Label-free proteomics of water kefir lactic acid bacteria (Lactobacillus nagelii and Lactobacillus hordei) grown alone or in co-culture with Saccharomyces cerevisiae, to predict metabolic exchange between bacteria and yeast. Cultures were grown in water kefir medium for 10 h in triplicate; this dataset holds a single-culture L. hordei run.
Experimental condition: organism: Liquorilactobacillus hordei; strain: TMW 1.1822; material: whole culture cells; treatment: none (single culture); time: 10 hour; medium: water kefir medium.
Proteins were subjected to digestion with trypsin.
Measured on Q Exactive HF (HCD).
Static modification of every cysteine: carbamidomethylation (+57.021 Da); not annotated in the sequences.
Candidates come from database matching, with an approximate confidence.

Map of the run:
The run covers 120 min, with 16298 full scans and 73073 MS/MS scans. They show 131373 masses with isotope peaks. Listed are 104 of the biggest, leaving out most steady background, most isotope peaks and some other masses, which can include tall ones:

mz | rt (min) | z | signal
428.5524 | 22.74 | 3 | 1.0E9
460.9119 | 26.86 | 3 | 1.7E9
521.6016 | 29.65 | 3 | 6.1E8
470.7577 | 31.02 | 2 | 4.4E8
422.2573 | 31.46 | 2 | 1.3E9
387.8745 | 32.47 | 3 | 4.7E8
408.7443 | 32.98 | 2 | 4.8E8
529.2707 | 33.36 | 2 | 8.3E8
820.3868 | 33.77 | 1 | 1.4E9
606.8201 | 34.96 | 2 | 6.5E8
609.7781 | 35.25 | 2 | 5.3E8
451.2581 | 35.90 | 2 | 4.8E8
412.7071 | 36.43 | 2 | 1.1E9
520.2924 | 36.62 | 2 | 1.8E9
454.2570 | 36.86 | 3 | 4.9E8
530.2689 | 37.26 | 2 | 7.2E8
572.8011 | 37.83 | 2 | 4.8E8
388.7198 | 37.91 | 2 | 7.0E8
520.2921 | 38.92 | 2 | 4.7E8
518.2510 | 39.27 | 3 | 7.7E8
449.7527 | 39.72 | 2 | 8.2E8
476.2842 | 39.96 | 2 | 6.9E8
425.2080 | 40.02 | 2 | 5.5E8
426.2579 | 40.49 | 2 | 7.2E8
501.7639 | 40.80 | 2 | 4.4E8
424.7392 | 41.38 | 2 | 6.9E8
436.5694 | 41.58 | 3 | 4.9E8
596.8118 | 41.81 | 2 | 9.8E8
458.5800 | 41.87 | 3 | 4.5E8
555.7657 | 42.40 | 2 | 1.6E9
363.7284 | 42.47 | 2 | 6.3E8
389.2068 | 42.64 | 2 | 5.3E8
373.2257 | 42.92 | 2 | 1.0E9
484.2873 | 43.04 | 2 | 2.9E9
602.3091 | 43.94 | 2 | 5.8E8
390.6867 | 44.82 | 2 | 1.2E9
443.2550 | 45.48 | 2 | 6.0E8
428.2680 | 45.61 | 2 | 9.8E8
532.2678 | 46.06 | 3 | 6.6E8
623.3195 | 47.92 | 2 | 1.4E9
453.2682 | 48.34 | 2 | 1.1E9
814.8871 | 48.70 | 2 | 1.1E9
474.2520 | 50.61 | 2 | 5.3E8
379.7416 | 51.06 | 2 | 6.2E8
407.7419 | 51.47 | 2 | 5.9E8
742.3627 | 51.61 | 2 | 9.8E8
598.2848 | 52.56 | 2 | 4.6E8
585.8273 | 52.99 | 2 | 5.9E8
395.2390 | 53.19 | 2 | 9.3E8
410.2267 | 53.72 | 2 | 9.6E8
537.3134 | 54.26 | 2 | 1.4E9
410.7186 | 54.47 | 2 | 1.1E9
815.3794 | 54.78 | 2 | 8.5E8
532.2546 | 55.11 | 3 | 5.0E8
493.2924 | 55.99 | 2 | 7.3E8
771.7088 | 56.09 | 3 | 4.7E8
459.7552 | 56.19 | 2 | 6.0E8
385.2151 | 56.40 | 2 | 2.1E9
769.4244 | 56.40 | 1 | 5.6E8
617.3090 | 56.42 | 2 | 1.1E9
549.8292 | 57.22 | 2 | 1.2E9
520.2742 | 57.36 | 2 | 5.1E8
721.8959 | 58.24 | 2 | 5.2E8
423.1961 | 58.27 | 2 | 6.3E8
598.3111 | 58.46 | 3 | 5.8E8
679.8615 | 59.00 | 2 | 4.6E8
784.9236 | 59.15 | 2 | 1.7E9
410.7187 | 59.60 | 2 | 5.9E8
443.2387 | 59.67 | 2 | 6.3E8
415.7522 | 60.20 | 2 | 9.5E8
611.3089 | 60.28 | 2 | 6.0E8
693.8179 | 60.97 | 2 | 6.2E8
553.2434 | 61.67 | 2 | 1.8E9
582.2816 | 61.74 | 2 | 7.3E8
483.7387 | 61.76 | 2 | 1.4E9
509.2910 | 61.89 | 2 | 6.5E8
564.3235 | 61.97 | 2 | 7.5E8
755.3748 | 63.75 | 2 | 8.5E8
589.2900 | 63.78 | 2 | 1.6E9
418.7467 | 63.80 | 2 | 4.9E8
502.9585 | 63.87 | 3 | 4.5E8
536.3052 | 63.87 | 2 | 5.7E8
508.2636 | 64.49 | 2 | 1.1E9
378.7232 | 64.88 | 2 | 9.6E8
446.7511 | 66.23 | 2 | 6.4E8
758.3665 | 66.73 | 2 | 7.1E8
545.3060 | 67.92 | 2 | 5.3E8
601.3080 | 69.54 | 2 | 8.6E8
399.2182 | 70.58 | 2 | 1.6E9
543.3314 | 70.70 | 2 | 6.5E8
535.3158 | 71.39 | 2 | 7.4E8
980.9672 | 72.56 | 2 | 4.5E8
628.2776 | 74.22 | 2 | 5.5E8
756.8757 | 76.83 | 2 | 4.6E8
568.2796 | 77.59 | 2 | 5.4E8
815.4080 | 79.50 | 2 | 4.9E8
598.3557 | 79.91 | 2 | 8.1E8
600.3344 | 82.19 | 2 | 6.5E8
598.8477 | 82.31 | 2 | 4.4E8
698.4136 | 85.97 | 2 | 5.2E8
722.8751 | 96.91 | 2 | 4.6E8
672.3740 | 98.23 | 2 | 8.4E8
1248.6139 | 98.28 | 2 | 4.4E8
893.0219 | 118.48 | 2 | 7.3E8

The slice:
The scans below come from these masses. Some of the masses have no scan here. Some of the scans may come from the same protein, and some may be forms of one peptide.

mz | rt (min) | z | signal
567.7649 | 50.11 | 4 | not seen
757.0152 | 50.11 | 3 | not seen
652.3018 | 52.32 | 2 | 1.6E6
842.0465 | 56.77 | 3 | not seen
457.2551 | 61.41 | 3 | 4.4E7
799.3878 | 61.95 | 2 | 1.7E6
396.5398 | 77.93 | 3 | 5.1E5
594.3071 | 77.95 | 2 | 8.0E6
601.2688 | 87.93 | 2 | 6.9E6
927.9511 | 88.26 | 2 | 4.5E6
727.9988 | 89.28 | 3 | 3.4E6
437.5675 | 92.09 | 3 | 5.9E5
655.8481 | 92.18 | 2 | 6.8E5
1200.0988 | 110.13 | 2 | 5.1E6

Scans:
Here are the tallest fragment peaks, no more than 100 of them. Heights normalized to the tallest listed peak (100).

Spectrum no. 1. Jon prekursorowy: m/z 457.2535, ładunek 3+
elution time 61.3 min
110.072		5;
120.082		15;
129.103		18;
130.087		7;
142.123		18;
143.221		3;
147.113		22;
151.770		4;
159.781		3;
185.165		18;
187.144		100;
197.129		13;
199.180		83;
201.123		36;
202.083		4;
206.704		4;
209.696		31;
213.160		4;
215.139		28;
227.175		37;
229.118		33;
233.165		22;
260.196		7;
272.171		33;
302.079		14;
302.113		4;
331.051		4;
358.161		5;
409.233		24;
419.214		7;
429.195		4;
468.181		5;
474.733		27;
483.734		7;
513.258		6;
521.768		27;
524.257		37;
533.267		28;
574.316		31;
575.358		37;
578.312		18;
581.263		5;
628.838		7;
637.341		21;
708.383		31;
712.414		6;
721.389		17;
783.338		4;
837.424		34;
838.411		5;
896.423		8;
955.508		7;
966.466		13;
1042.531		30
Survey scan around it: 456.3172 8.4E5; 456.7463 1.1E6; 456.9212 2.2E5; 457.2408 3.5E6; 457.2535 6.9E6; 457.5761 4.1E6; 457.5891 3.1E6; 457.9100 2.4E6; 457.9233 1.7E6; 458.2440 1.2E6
Putative peptide: ITISNEHPAFIK
Probability correct: 0.99
Source protein: DUF2961 domain-containing protein (BSQ49_12450, A0A3Q8CZM0, Liquorilactobacillus hordei)
Annotated peaks: 110.072 -> imm. H, 120.082 -> imm. F, 129.103 -> y(1)-H2O, 130.087 -> y(1)-NH3, 147.113 -> y(1), 187.144 -> a(2), 197.129 -> b(2)-H2O, 215.139 -> b(2), 260.196 -> y(2), 468.181 -> int(SNEH), 513.258 -> y(9)-NH3++, 521.768 -> y(9)++, 575.358 -> y(5), 578.312 -> y(10)++, 628.838 -> y(11)++, 712.414 -> y(6), 955.508 -> y(8), 1042.531 -> y(9)

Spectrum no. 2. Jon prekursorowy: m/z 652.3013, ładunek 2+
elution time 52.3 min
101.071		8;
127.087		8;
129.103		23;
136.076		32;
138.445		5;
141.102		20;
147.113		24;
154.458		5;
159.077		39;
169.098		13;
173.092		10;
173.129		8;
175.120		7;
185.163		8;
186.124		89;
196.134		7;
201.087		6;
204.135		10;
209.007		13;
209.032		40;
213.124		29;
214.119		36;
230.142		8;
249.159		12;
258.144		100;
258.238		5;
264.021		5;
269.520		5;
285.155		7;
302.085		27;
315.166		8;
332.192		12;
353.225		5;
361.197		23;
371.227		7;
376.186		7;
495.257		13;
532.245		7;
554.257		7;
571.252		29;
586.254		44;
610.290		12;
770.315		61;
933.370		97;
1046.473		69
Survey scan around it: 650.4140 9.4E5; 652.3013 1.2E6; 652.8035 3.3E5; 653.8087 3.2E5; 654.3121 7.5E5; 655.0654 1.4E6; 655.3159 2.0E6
Putative peptide: TGVLYCDYQGK
Probability correct: 0.99
Source protein: Phenazine biosynthesis protein (BSQ49_03835, A0A3S6QSY2, Liquorilactobacillus hordei)
Annotated peaks: 101.071 -> imm. Q, 129.103 -> y(1)-H2O, 136.076 -> imm. Y, 147.113 -> y(1), 159.077 -> b(2), 186.124 -> y(2)-H2O, 204.135 -> y(2), 258.144 -> b(3), 315.166 -> y(3)-NH3, 332.192 -> y(3), 353.225 -> b(4)-H2O, 371.227 -> b(4), 495.257 -> y(4), 610.290 -> y(5), 770.315 -> y(6), 933.370 -> y(7), 1046.473 -> y(8)

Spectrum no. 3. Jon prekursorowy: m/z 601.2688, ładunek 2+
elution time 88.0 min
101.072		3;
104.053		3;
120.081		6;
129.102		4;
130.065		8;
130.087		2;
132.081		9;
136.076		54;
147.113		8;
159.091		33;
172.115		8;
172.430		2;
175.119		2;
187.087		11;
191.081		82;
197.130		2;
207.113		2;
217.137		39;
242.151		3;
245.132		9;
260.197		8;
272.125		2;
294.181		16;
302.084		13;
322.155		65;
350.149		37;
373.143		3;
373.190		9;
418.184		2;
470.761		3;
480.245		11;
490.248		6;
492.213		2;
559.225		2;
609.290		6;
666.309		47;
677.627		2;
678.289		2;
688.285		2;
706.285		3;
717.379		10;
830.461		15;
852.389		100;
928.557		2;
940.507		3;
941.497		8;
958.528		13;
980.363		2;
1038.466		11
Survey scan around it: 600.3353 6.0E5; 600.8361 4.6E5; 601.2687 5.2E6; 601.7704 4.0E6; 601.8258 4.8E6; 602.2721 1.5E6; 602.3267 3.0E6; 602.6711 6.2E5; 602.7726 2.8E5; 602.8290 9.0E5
Putative peptide: YWWGEGEFK
Probability correct: 0.99
Source protein: DUF2961 domain-containing protein (BSQ49_12450, A0A3Q8CZM0, Liquorilactobacillus hordei)
Annotated peaks: 120.081 -> imm. F, 129.102 -> y(1)-H2O, 130.087 -> y(1)-NH3, 136.076 -> imm. Y, 147.113 -> y(1), 159.091 -> imm. W, 294.181 -> y(2), 322.155 -> a(2), 350.149 -> b(2), 418.184 -> y(7)-NH3++, 480.245 -> y(4), 559.225 -> int(WWGE), 609.290 -> y(5), 666.309 -> y(6), 852.389 -> y(7), 1038.466 -> y(8)
Probably mixed in: MIQINIDDIK (2+, m/z 601.83): 245.132 -> b(2), 260.197 -> y(2), 373.190 -> b(3), 490.248 -> y(4), 717.379 -> y(6), 830.461 -> y(7)

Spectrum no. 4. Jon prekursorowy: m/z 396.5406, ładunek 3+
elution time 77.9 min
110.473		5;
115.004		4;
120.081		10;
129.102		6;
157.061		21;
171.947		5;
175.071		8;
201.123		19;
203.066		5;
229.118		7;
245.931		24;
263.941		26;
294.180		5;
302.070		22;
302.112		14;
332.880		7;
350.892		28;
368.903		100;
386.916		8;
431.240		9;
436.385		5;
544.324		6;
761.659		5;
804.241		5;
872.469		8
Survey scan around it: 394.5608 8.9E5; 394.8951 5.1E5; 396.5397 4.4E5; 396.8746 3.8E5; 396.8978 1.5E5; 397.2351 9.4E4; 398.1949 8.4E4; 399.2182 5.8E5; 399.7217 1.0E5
Putative peptide: SDLDNVLHFK
Probability correct: 0.90
Source protein: DUF2961 domain-containing protein (BSQ49_12450, A0A3Q8CZM0, Liquorilactobacillus hordei)
Annotated peaks: 120.081 -> imm. F, 129.102 -> y(1)-H2O, 175.071 -> a(2), 203.066 -> b(2), 294.180 -> y(2), 431.240 -> y(3), 544.324 -> y(4), 872.469 -> y(7)

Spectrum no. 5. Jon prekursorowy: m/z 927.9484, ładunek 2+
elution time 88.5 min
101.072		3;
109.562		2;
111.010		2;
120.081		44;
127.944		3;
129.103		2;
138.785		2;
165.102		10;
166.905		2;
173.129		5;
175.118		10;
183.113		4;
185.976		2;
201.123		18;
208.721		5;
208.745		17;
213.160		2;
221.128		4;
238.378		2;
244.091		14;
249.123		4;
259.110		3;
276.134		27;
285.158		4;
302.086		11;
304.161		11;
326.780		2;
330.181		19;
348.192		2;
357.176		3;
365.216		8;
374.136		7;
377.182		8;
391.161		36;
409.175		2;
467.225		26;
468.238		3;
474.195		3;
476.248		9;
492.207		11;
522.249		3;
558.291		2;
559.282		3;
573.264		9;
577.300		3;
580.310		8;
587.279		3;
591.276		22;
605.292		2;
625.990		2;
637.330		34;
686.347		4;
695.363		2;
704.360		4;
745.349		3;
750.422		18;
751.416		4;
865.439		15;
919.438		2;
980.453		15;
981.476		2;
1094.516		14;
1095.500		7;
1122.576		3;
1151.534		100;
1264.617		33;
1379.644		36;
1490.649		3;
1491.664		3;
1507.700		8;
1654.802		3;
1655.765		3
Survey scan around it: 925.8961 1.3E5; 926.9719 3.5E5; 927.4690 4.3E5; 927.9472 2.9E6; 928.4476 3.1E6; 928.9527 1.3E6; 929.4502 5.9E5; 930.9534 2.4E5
Putative peptide: VTFQDIGNDDIGLYER
Probability correct: 0.99
Source protein: DUF2961 domain-containing protein (BSQ49_12450, A0A3Q8CZM0, Liquorilactobacillus hordei)
Annotated peaks: 101.072 -> imm. Q, 120.081 -> imm. F, 173.129 -> a(2), 175.118 -> y(1), 183.113 -> b(2)-H2O, 201.123 -> b(2), 221.128 -> int(TF-CO), 244.091 -> int(QD), 249.123 -> int(TF), 276.134 -> int(FQ), 285.158 -> int(IGN), 304.161 -> y(2), 330.181 -> b(3)-H2O, 348.192 -> b(3), 357.176 -> int(QDI), 377.182 -> int(TFQ), 391.161 -> int(FQD), 467.225 -> y(3), 476.248 -> b(4), 492.207 -> int(TFQD), 573.264 -> b(5)-H2O, 580.310 -> y(4), 591.276 -> b(5), 637.330 -> y(5), 686.347 -> b(6)-H2O, 704.360 -> b(6), 745.349 -> y(13)-H2O++, 750.422 -> y(6), 865.439 -> y(7), 919.438 -> p-NH3++, 1094.516 -> y(9), 1151.534 -> y(10), 1264.617 -> y(11), 1379.644 -> y(12), 1507.700 -> y(13)

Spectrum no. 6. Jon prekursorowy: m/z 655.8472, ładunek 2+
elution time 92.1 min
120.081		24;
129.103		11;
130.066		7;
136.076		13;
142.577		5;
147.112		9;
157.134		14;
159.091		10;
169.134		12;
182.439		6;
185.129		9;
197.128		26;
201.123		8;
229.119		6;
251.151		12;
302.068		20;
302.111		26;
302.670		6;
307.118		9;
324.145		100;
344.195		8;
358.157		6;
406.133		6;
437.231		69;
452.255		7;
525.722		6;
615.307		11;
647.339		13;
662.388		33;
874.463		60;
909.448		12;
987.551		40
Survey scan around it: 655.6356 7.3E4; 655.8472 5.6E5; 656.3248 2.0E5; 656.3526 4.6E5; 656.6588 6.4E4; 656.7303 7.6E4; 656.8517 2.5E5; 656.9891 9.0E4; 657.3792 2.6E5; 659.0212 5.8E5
Putative peptide: WHLPDPIAFSK
Probability correct: 0.99
Source protein: DUF2961 domain-containing protein (BSQ49_12450, A0A3Q8CZM0, Liquorilactobacillus hordei)
Annotated peaks: 120.081 -> imm. F, 129.103 -> y(1)-H2O, 147.112 -> y(1), 157.134 -> int(IA-CO), 159.091 -> imm. W, 185.129 -> int(IA), 251.151 -> int(HL), 324.145 -> b(2), 437.231 -> b(3), 452.255 -> y(4), 647.339 -> p-NH3++, 662.388 -> y(6), 874.463 -> y(8), 987.551 -> y(9)

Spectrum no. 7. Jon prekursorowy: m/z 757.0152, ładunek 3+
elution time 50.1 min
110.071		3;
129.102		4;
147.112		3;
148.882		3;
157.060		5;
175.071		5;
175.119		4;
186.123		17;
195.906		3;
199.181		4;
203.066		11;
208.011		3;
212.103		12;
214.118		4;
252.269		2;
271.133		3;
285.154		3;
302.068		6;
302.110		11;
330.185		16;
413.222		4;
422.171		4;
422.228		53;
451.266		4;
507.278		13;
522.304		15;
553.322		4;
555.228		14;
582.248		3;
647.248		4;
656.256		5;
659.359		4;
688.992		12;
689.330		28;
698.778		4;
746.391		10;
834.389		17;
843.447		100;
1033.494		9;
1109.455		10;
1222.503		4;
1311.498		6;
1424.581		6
Putative peptide: SDPNSVHACGNDGLPSHALYR picked at isotope +2
Probability correct: 0.99
Source protein: DUF2961 domain-containing protein (BSQ49_12450, A0A3Q8CZM0, Liquorilactobacillus hordei)
Annotated peaks: 110.071 -> imm. H, 175.071 -> a(2), 175.119 -> y(1), 203.066 -> b(2), 212.103 -> int(PN), 330.185 -> y(5)++, 413.222 -> y(7)-H2O++, 422.228 -> y(7)++, 451.266 -> y(3), 507.278 -> y(9)++, 522.304 -> y(4), 582.248 -> b(6)-H2O, 647.248 -> b(13)-H2O++, 656.256 -> b(13)++, 659.359 -> y(5), 688.992 -> y(19)+++, 689.330 -> y(19)+++ isotope, 746.391 -> y(6), 834.389 -> y(15)++, 843.447 -> y(7), 1311.498 -> b(13), 1424.581 -> b(14)

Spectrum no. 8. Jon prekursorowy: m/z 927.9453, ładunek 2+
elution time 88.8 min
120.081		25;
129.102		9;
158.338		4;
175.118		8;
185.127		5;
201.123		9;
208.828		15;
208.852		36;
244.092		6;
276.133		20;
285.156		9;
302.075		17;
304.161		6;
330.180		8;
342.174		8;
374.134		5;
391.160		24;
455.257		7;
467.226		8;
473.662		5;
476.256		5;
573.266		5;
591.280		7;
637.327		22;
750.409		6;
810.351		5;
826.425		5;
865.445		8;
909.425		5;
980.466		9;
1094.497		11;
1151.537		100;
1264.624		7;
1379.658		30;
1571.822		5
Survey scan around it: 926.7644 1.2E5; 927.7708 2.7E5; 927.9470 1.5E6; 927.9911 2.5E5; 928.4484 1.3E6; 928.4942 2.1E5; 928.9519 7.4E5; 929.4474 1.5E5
The same precursor as scan 5 and at about the same time. Shared peaks include scan 5's y(3), y(5), y(6), y(7), y(9), y(10), y(11) and y(12).
Putative peptide: VTFQDIGNDDIGLYER
Probability correct: 0.99
Source protein: DUF2961 domain-containing protein (BSQ49_12450, A0A3Q8CZM0, Liquorilactobacillus hordei)
Annotated peaks: 120.081 -> imm. F, 175.118 -> y(1), 201.123 -> b(2), 244.092 -> int(QD), 276.133 -> int(FQ), 285.156 -> int(IGN), 304.161 -> y(2), 330.180 -> b(3)-H2O, 391.160 -> int(FQD), 467.226 -> y(3), 476.256 -> b(4), 573.266 -> b(5)-H2O, 591.280 -> b(5), 637.327 -> y(5), 750.409 -> y(6), 865.445 -> y(7), 980.466 -> y(8), 1094.497 -> y(9), 1151.537 -> y(10), 1264.624 -> y(11), 1379.658 -> y(12)

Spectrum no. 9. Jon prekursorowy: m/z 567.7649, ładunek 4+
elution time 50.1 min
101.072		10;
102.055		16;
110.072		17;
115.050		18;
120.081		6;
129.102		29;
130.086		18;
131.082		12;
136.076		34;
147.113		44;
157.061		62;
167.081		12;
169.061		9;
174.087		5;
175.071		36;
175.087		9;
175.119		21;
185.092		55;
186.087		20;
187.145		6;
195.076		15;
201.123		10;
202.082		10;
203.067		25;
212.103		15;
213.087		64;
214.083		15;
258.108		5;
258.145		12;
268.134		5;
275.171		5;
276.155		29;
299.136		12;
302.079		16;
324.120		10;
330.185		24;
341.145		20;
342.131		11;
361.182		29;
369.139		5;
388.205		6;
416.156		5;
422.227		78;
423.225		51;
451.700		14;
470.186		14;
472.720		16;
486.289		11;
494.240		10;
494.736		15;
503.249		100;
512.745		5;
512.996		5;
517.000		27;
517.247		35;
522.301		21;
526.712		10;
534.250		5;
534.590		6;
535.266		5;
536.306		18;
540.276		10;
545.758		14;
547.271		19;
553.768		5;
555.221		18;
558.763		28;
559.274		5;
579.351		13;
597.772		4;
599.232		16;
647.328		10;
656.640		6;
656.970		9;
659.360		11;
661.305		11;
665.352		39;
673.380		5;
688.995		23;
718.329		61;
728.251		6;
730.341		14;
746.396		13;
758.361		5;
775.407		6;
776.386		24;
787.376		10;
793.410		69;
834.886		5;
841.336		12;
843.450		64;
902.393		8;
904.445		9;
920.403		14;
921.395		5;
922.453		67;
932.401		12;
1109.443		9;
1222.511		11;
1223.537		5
Putative peptide: SDPNSVHACGNDGLPSHALYR picked at isotope +1
Probability correct: 0.90
Source protein: DUF2961 domain-containing protein (BSQ49_12450, A0A3Q8CZM0, Liquorilactobacillus hordei)
Annotated peaks: 110.072 -> imm. H, 136.076 -> imm. Y, 175.071 -> a(2), 175.119 -> y(1), 203.067 -> b(2), 299.136 -> int(PNS), 330.185 -> y(5)++, 422.227 -> y(7)++, 517.000 -> y(19)++++, 517.247 -> y(19)++++ isotope, 522.301 -> y(4), 535.266 -> int(PNSVH), 545.758 -> y(20)++++, 656.640 -> y(18)+++, 656.970 -> y(18)+++ isotope, 659.360 -> y(5), 688.995 -> y(19)+++, 730.341 -> y(13)++, 746.396 -> y(6), 843.450 -> y(7)

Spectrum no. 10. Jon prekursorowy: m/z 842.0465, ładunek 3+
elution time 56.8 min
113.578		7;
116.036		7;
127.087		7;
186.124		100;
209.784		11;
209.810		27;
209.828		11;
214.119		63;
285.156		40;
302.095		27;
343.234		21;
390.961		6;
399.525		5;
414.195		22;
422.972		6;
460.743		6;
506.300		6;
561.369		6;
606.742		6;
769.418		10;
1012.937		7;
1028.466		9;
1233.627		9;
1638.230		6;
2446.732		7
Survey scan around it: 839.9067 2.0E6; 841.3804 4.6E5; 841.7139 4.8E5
Putative peptide: no reliable match

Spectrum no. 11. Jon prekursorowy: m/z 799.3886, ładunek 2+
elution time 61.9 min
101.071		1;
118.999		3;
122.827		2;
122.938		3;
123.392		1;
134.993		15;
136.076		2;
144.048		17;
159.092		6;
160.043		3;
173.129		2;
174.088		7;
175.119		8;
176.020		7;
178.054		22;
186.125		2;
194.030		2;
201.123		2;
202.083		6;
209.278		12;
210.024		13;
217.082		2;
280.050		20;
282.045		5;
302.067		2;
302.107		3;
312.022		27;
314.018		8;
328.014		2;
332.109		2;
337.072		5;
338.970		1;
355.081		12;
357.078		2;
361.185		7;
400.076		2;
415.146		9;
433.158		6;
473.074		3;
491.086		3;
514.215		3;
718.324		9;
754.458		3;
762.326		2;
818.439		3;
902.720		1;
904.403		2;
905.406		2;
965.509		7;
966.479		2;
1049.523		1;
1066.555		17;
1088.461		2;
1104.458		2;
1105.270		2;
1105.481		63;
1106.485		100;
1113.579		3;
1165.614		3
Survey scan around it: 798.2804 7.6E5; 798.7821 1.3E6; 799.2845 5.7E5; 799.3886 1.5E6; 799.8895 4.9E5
Putative peptide: DTDTVTFNTQSGALK
Probability correct: 0.90
Source protein: Phenazine biosynthesis protein (BSQ49_03835, A0A3S6QSY2, Liquorilactobacillus hordei)
Annotated peaks: 101.071 -> imm. Q, 173.129 -> int(TV-CO), 201.123 -> int(TV), 217.082 -> b(2), 332.109 -> b(3), 415.146 -> b(4)-H2O, 433.158 -> b(4), 514.215 -> b(5)-H2O, 762.326 -> b(7)-H2O, 818.439 -> y(8), 965.509 -> y(9), 1049.523 -> y(10)-NH3, 1066.555 -> y(10), 1105.481 -> b(10)-H2O, 1165.614 -> y(11)

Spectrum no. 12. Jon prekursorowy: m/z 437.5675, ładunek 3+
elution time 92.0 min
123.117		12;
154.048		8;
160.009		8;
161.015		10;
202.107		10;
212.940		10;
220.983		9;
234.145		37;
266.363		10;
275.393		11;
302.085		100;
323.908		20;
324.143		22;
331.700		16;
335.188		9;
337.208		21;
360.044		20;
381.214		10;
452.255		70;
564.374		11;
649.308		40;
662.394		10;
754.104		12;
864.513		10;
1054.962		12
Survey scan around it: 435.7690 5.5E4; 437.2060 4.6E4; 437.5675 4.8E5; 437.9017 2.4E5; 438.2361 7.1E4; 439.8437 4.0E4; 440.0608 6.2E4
Same neutral mass as scan 6, in a different charge state and at about the same time. Recurring here: that scan's b(2), y(4) and y(6).
Putative peptide: WHLPDPIAFSK
Probability correct: 0.99
Source protein: DUF2961 domain-containing protein (BSQ49_12450, A0A3Q8CZM0, Liquorilactobacillus hordei)
Annotated peaks: 234.145 -> y(2), 324.143 -> b(2), 331.700 -> y(6)++, 381.214 -> y(3), 452.255 -> y(4), 649.308 -> b(5), 662.394 -> y(6)

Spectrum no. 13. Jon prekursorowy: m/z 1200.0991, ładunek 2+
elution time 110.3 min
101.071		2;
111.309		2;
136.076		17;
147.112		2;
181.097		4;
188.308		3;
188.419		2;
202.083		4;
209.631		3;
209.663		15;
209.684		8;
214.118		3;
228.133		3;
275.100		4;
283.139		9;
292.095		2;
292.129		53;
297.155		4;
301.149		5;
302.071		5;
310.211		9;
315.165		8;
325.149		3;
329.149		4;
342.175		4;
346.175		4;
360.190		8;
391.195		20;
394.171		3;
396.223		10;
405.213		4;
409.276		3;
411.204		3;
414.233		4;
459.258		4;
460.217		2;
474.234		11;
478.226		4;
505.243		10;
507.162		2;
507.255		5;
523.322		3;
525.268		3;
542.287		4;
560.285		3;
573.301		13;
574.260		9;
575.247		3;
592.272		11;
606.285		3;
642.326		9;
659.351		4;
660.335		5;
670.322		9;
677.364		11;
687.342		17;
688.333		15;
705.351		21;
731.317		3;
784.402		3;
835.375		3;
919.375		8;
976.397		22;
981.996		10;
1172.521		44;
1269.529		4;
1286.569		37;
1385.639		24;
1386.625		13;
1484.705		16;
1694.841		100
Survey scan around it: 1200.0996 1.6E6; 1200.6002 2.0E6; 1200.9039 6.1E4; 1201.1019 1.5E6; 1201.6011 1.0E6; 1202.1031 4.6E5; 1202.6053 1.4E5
Putative peptide: YQVNSLPIVVNPVGGMNCYFK
Probability correct: 0.99
Source protein: DUF2961 domain-containing protein (BSQ49_12450, A0A3Q8CZM0, Liquorilactobacillus hordei)
Annotated peaks: 101.071 -> imm. Q, 136.076 -> imm. Y, 147.112 -> y(1), 202.083 -> int(NS), 214.118 -> int(VN), 228.133 -> int(QV), 275.100 -> b(2)-NH3, 283.139 -> int(VNS-H2O), 292.129 -> b(2), 297.155 -> int(NSL-H2O), 301.149 -> int(VNS), 310.211 -> int(PIV), 315.165 -> int(NSL), 342.175 -> int(QVN), 391.195 -> b(3), 414.233 -> int(VNSL), 505.243 -> b(4), 523.322 -> int(PIVVN), 574.260 -> b(5)-H2O, 575.247 -> b(5)-NH3, 592.272 -> b(5), 677.364 -> a(6), 687.342 -> b(6)-H2O, 688.333 -> b(6)-NH3, 705.351 -> b(6), 731.317 -> y(5), 784.402 -> b(7)-H2O, 919.375 -> y(7), 976.397 -> y(8), 1172.521 -> y(10), 1269.529 -> y(11)-NH3, 1286.569 -> y(11), 1385.639 -> y(12), 1484.705 -> y(13), 1694.841 -> y(15)

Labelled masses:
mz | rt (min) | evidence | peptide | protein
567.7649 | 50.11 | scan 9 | SDPNSVHACGNDGLPSHALYR picked at isotope +1 | DUF2961 domain-containing protein (A0A3Q8CZM0)
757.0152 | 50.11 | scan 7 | SDPNSVHACGNDGLPSHALYR picked at isotope +2 | DUF2961 domain-containing protein (A0A3Q8CZM0)
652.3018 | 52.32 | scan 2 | TGVLYCDYQGK | Phenazine biosynthesis protein (A0A3S6QSY2)
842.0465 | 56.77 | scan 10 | unlabelled | -
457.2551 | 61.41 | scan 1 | ITISNEHPAFIK | DUF2961 domain-containing protein (A0A3Q8CZM0)
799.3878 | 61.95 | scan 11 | DTDTVTFNTQSGALK | Phenazine biosynthesis protein (A0A3S6QSY2)
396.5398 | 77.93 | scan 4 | SDLDNVLHFK | DUF2961 domain-containing protein (A0A3Q8CZM0)
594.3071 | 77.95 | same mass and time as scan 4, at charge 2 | SDLDNVLHFK | DUF2961 domain-containing protein (A0A3Q8CZM0)
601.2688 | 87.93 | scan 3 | YWWGEGEFK | DUF2961 domain-containing protein (A0A3Q8CZM0)
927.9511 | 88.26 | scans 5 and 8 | VTFQDIGNDDIGLYER | DUF2961 domain-containing protein (A0A3Q8CZM0)
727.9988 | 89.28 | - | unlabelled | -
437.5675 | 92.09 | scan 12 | WHLPDPIAFSK | DUF2961 domain-containing protein (A0A3Q8CZM0)
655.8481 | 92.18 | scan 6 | WHLPDPIAFSK | DUF2961 domain-containing protein (A0A3Q8CZM0)
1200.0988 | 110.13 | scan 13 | YQVNSLPIVVNPVGGMNCYFK | DUF2961 domain-containing protein (A0A3Q8CZM0)

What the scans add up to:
- Scans 1, 3, 4, 5, 6, 7, 8, 9, 12 and 13: 7 peptides of DUF2961 domain-containing protein (BSQ49_12450, A0A3Q8CZM0, Liquorilactobacillus hordei). These scans cover residues 2-11, 117-137, 146-157, 219-227, 293-324 and 328-343 of its 374 residues.
- Scans 2 and 11: 2 peptides of Phenazine biosynthesis protein (BSQ49_03835, A0A3S6QSY2, Liquorilactobacillus hordei). These scans cover residues 89-103 and 231-241 of its 260 residues.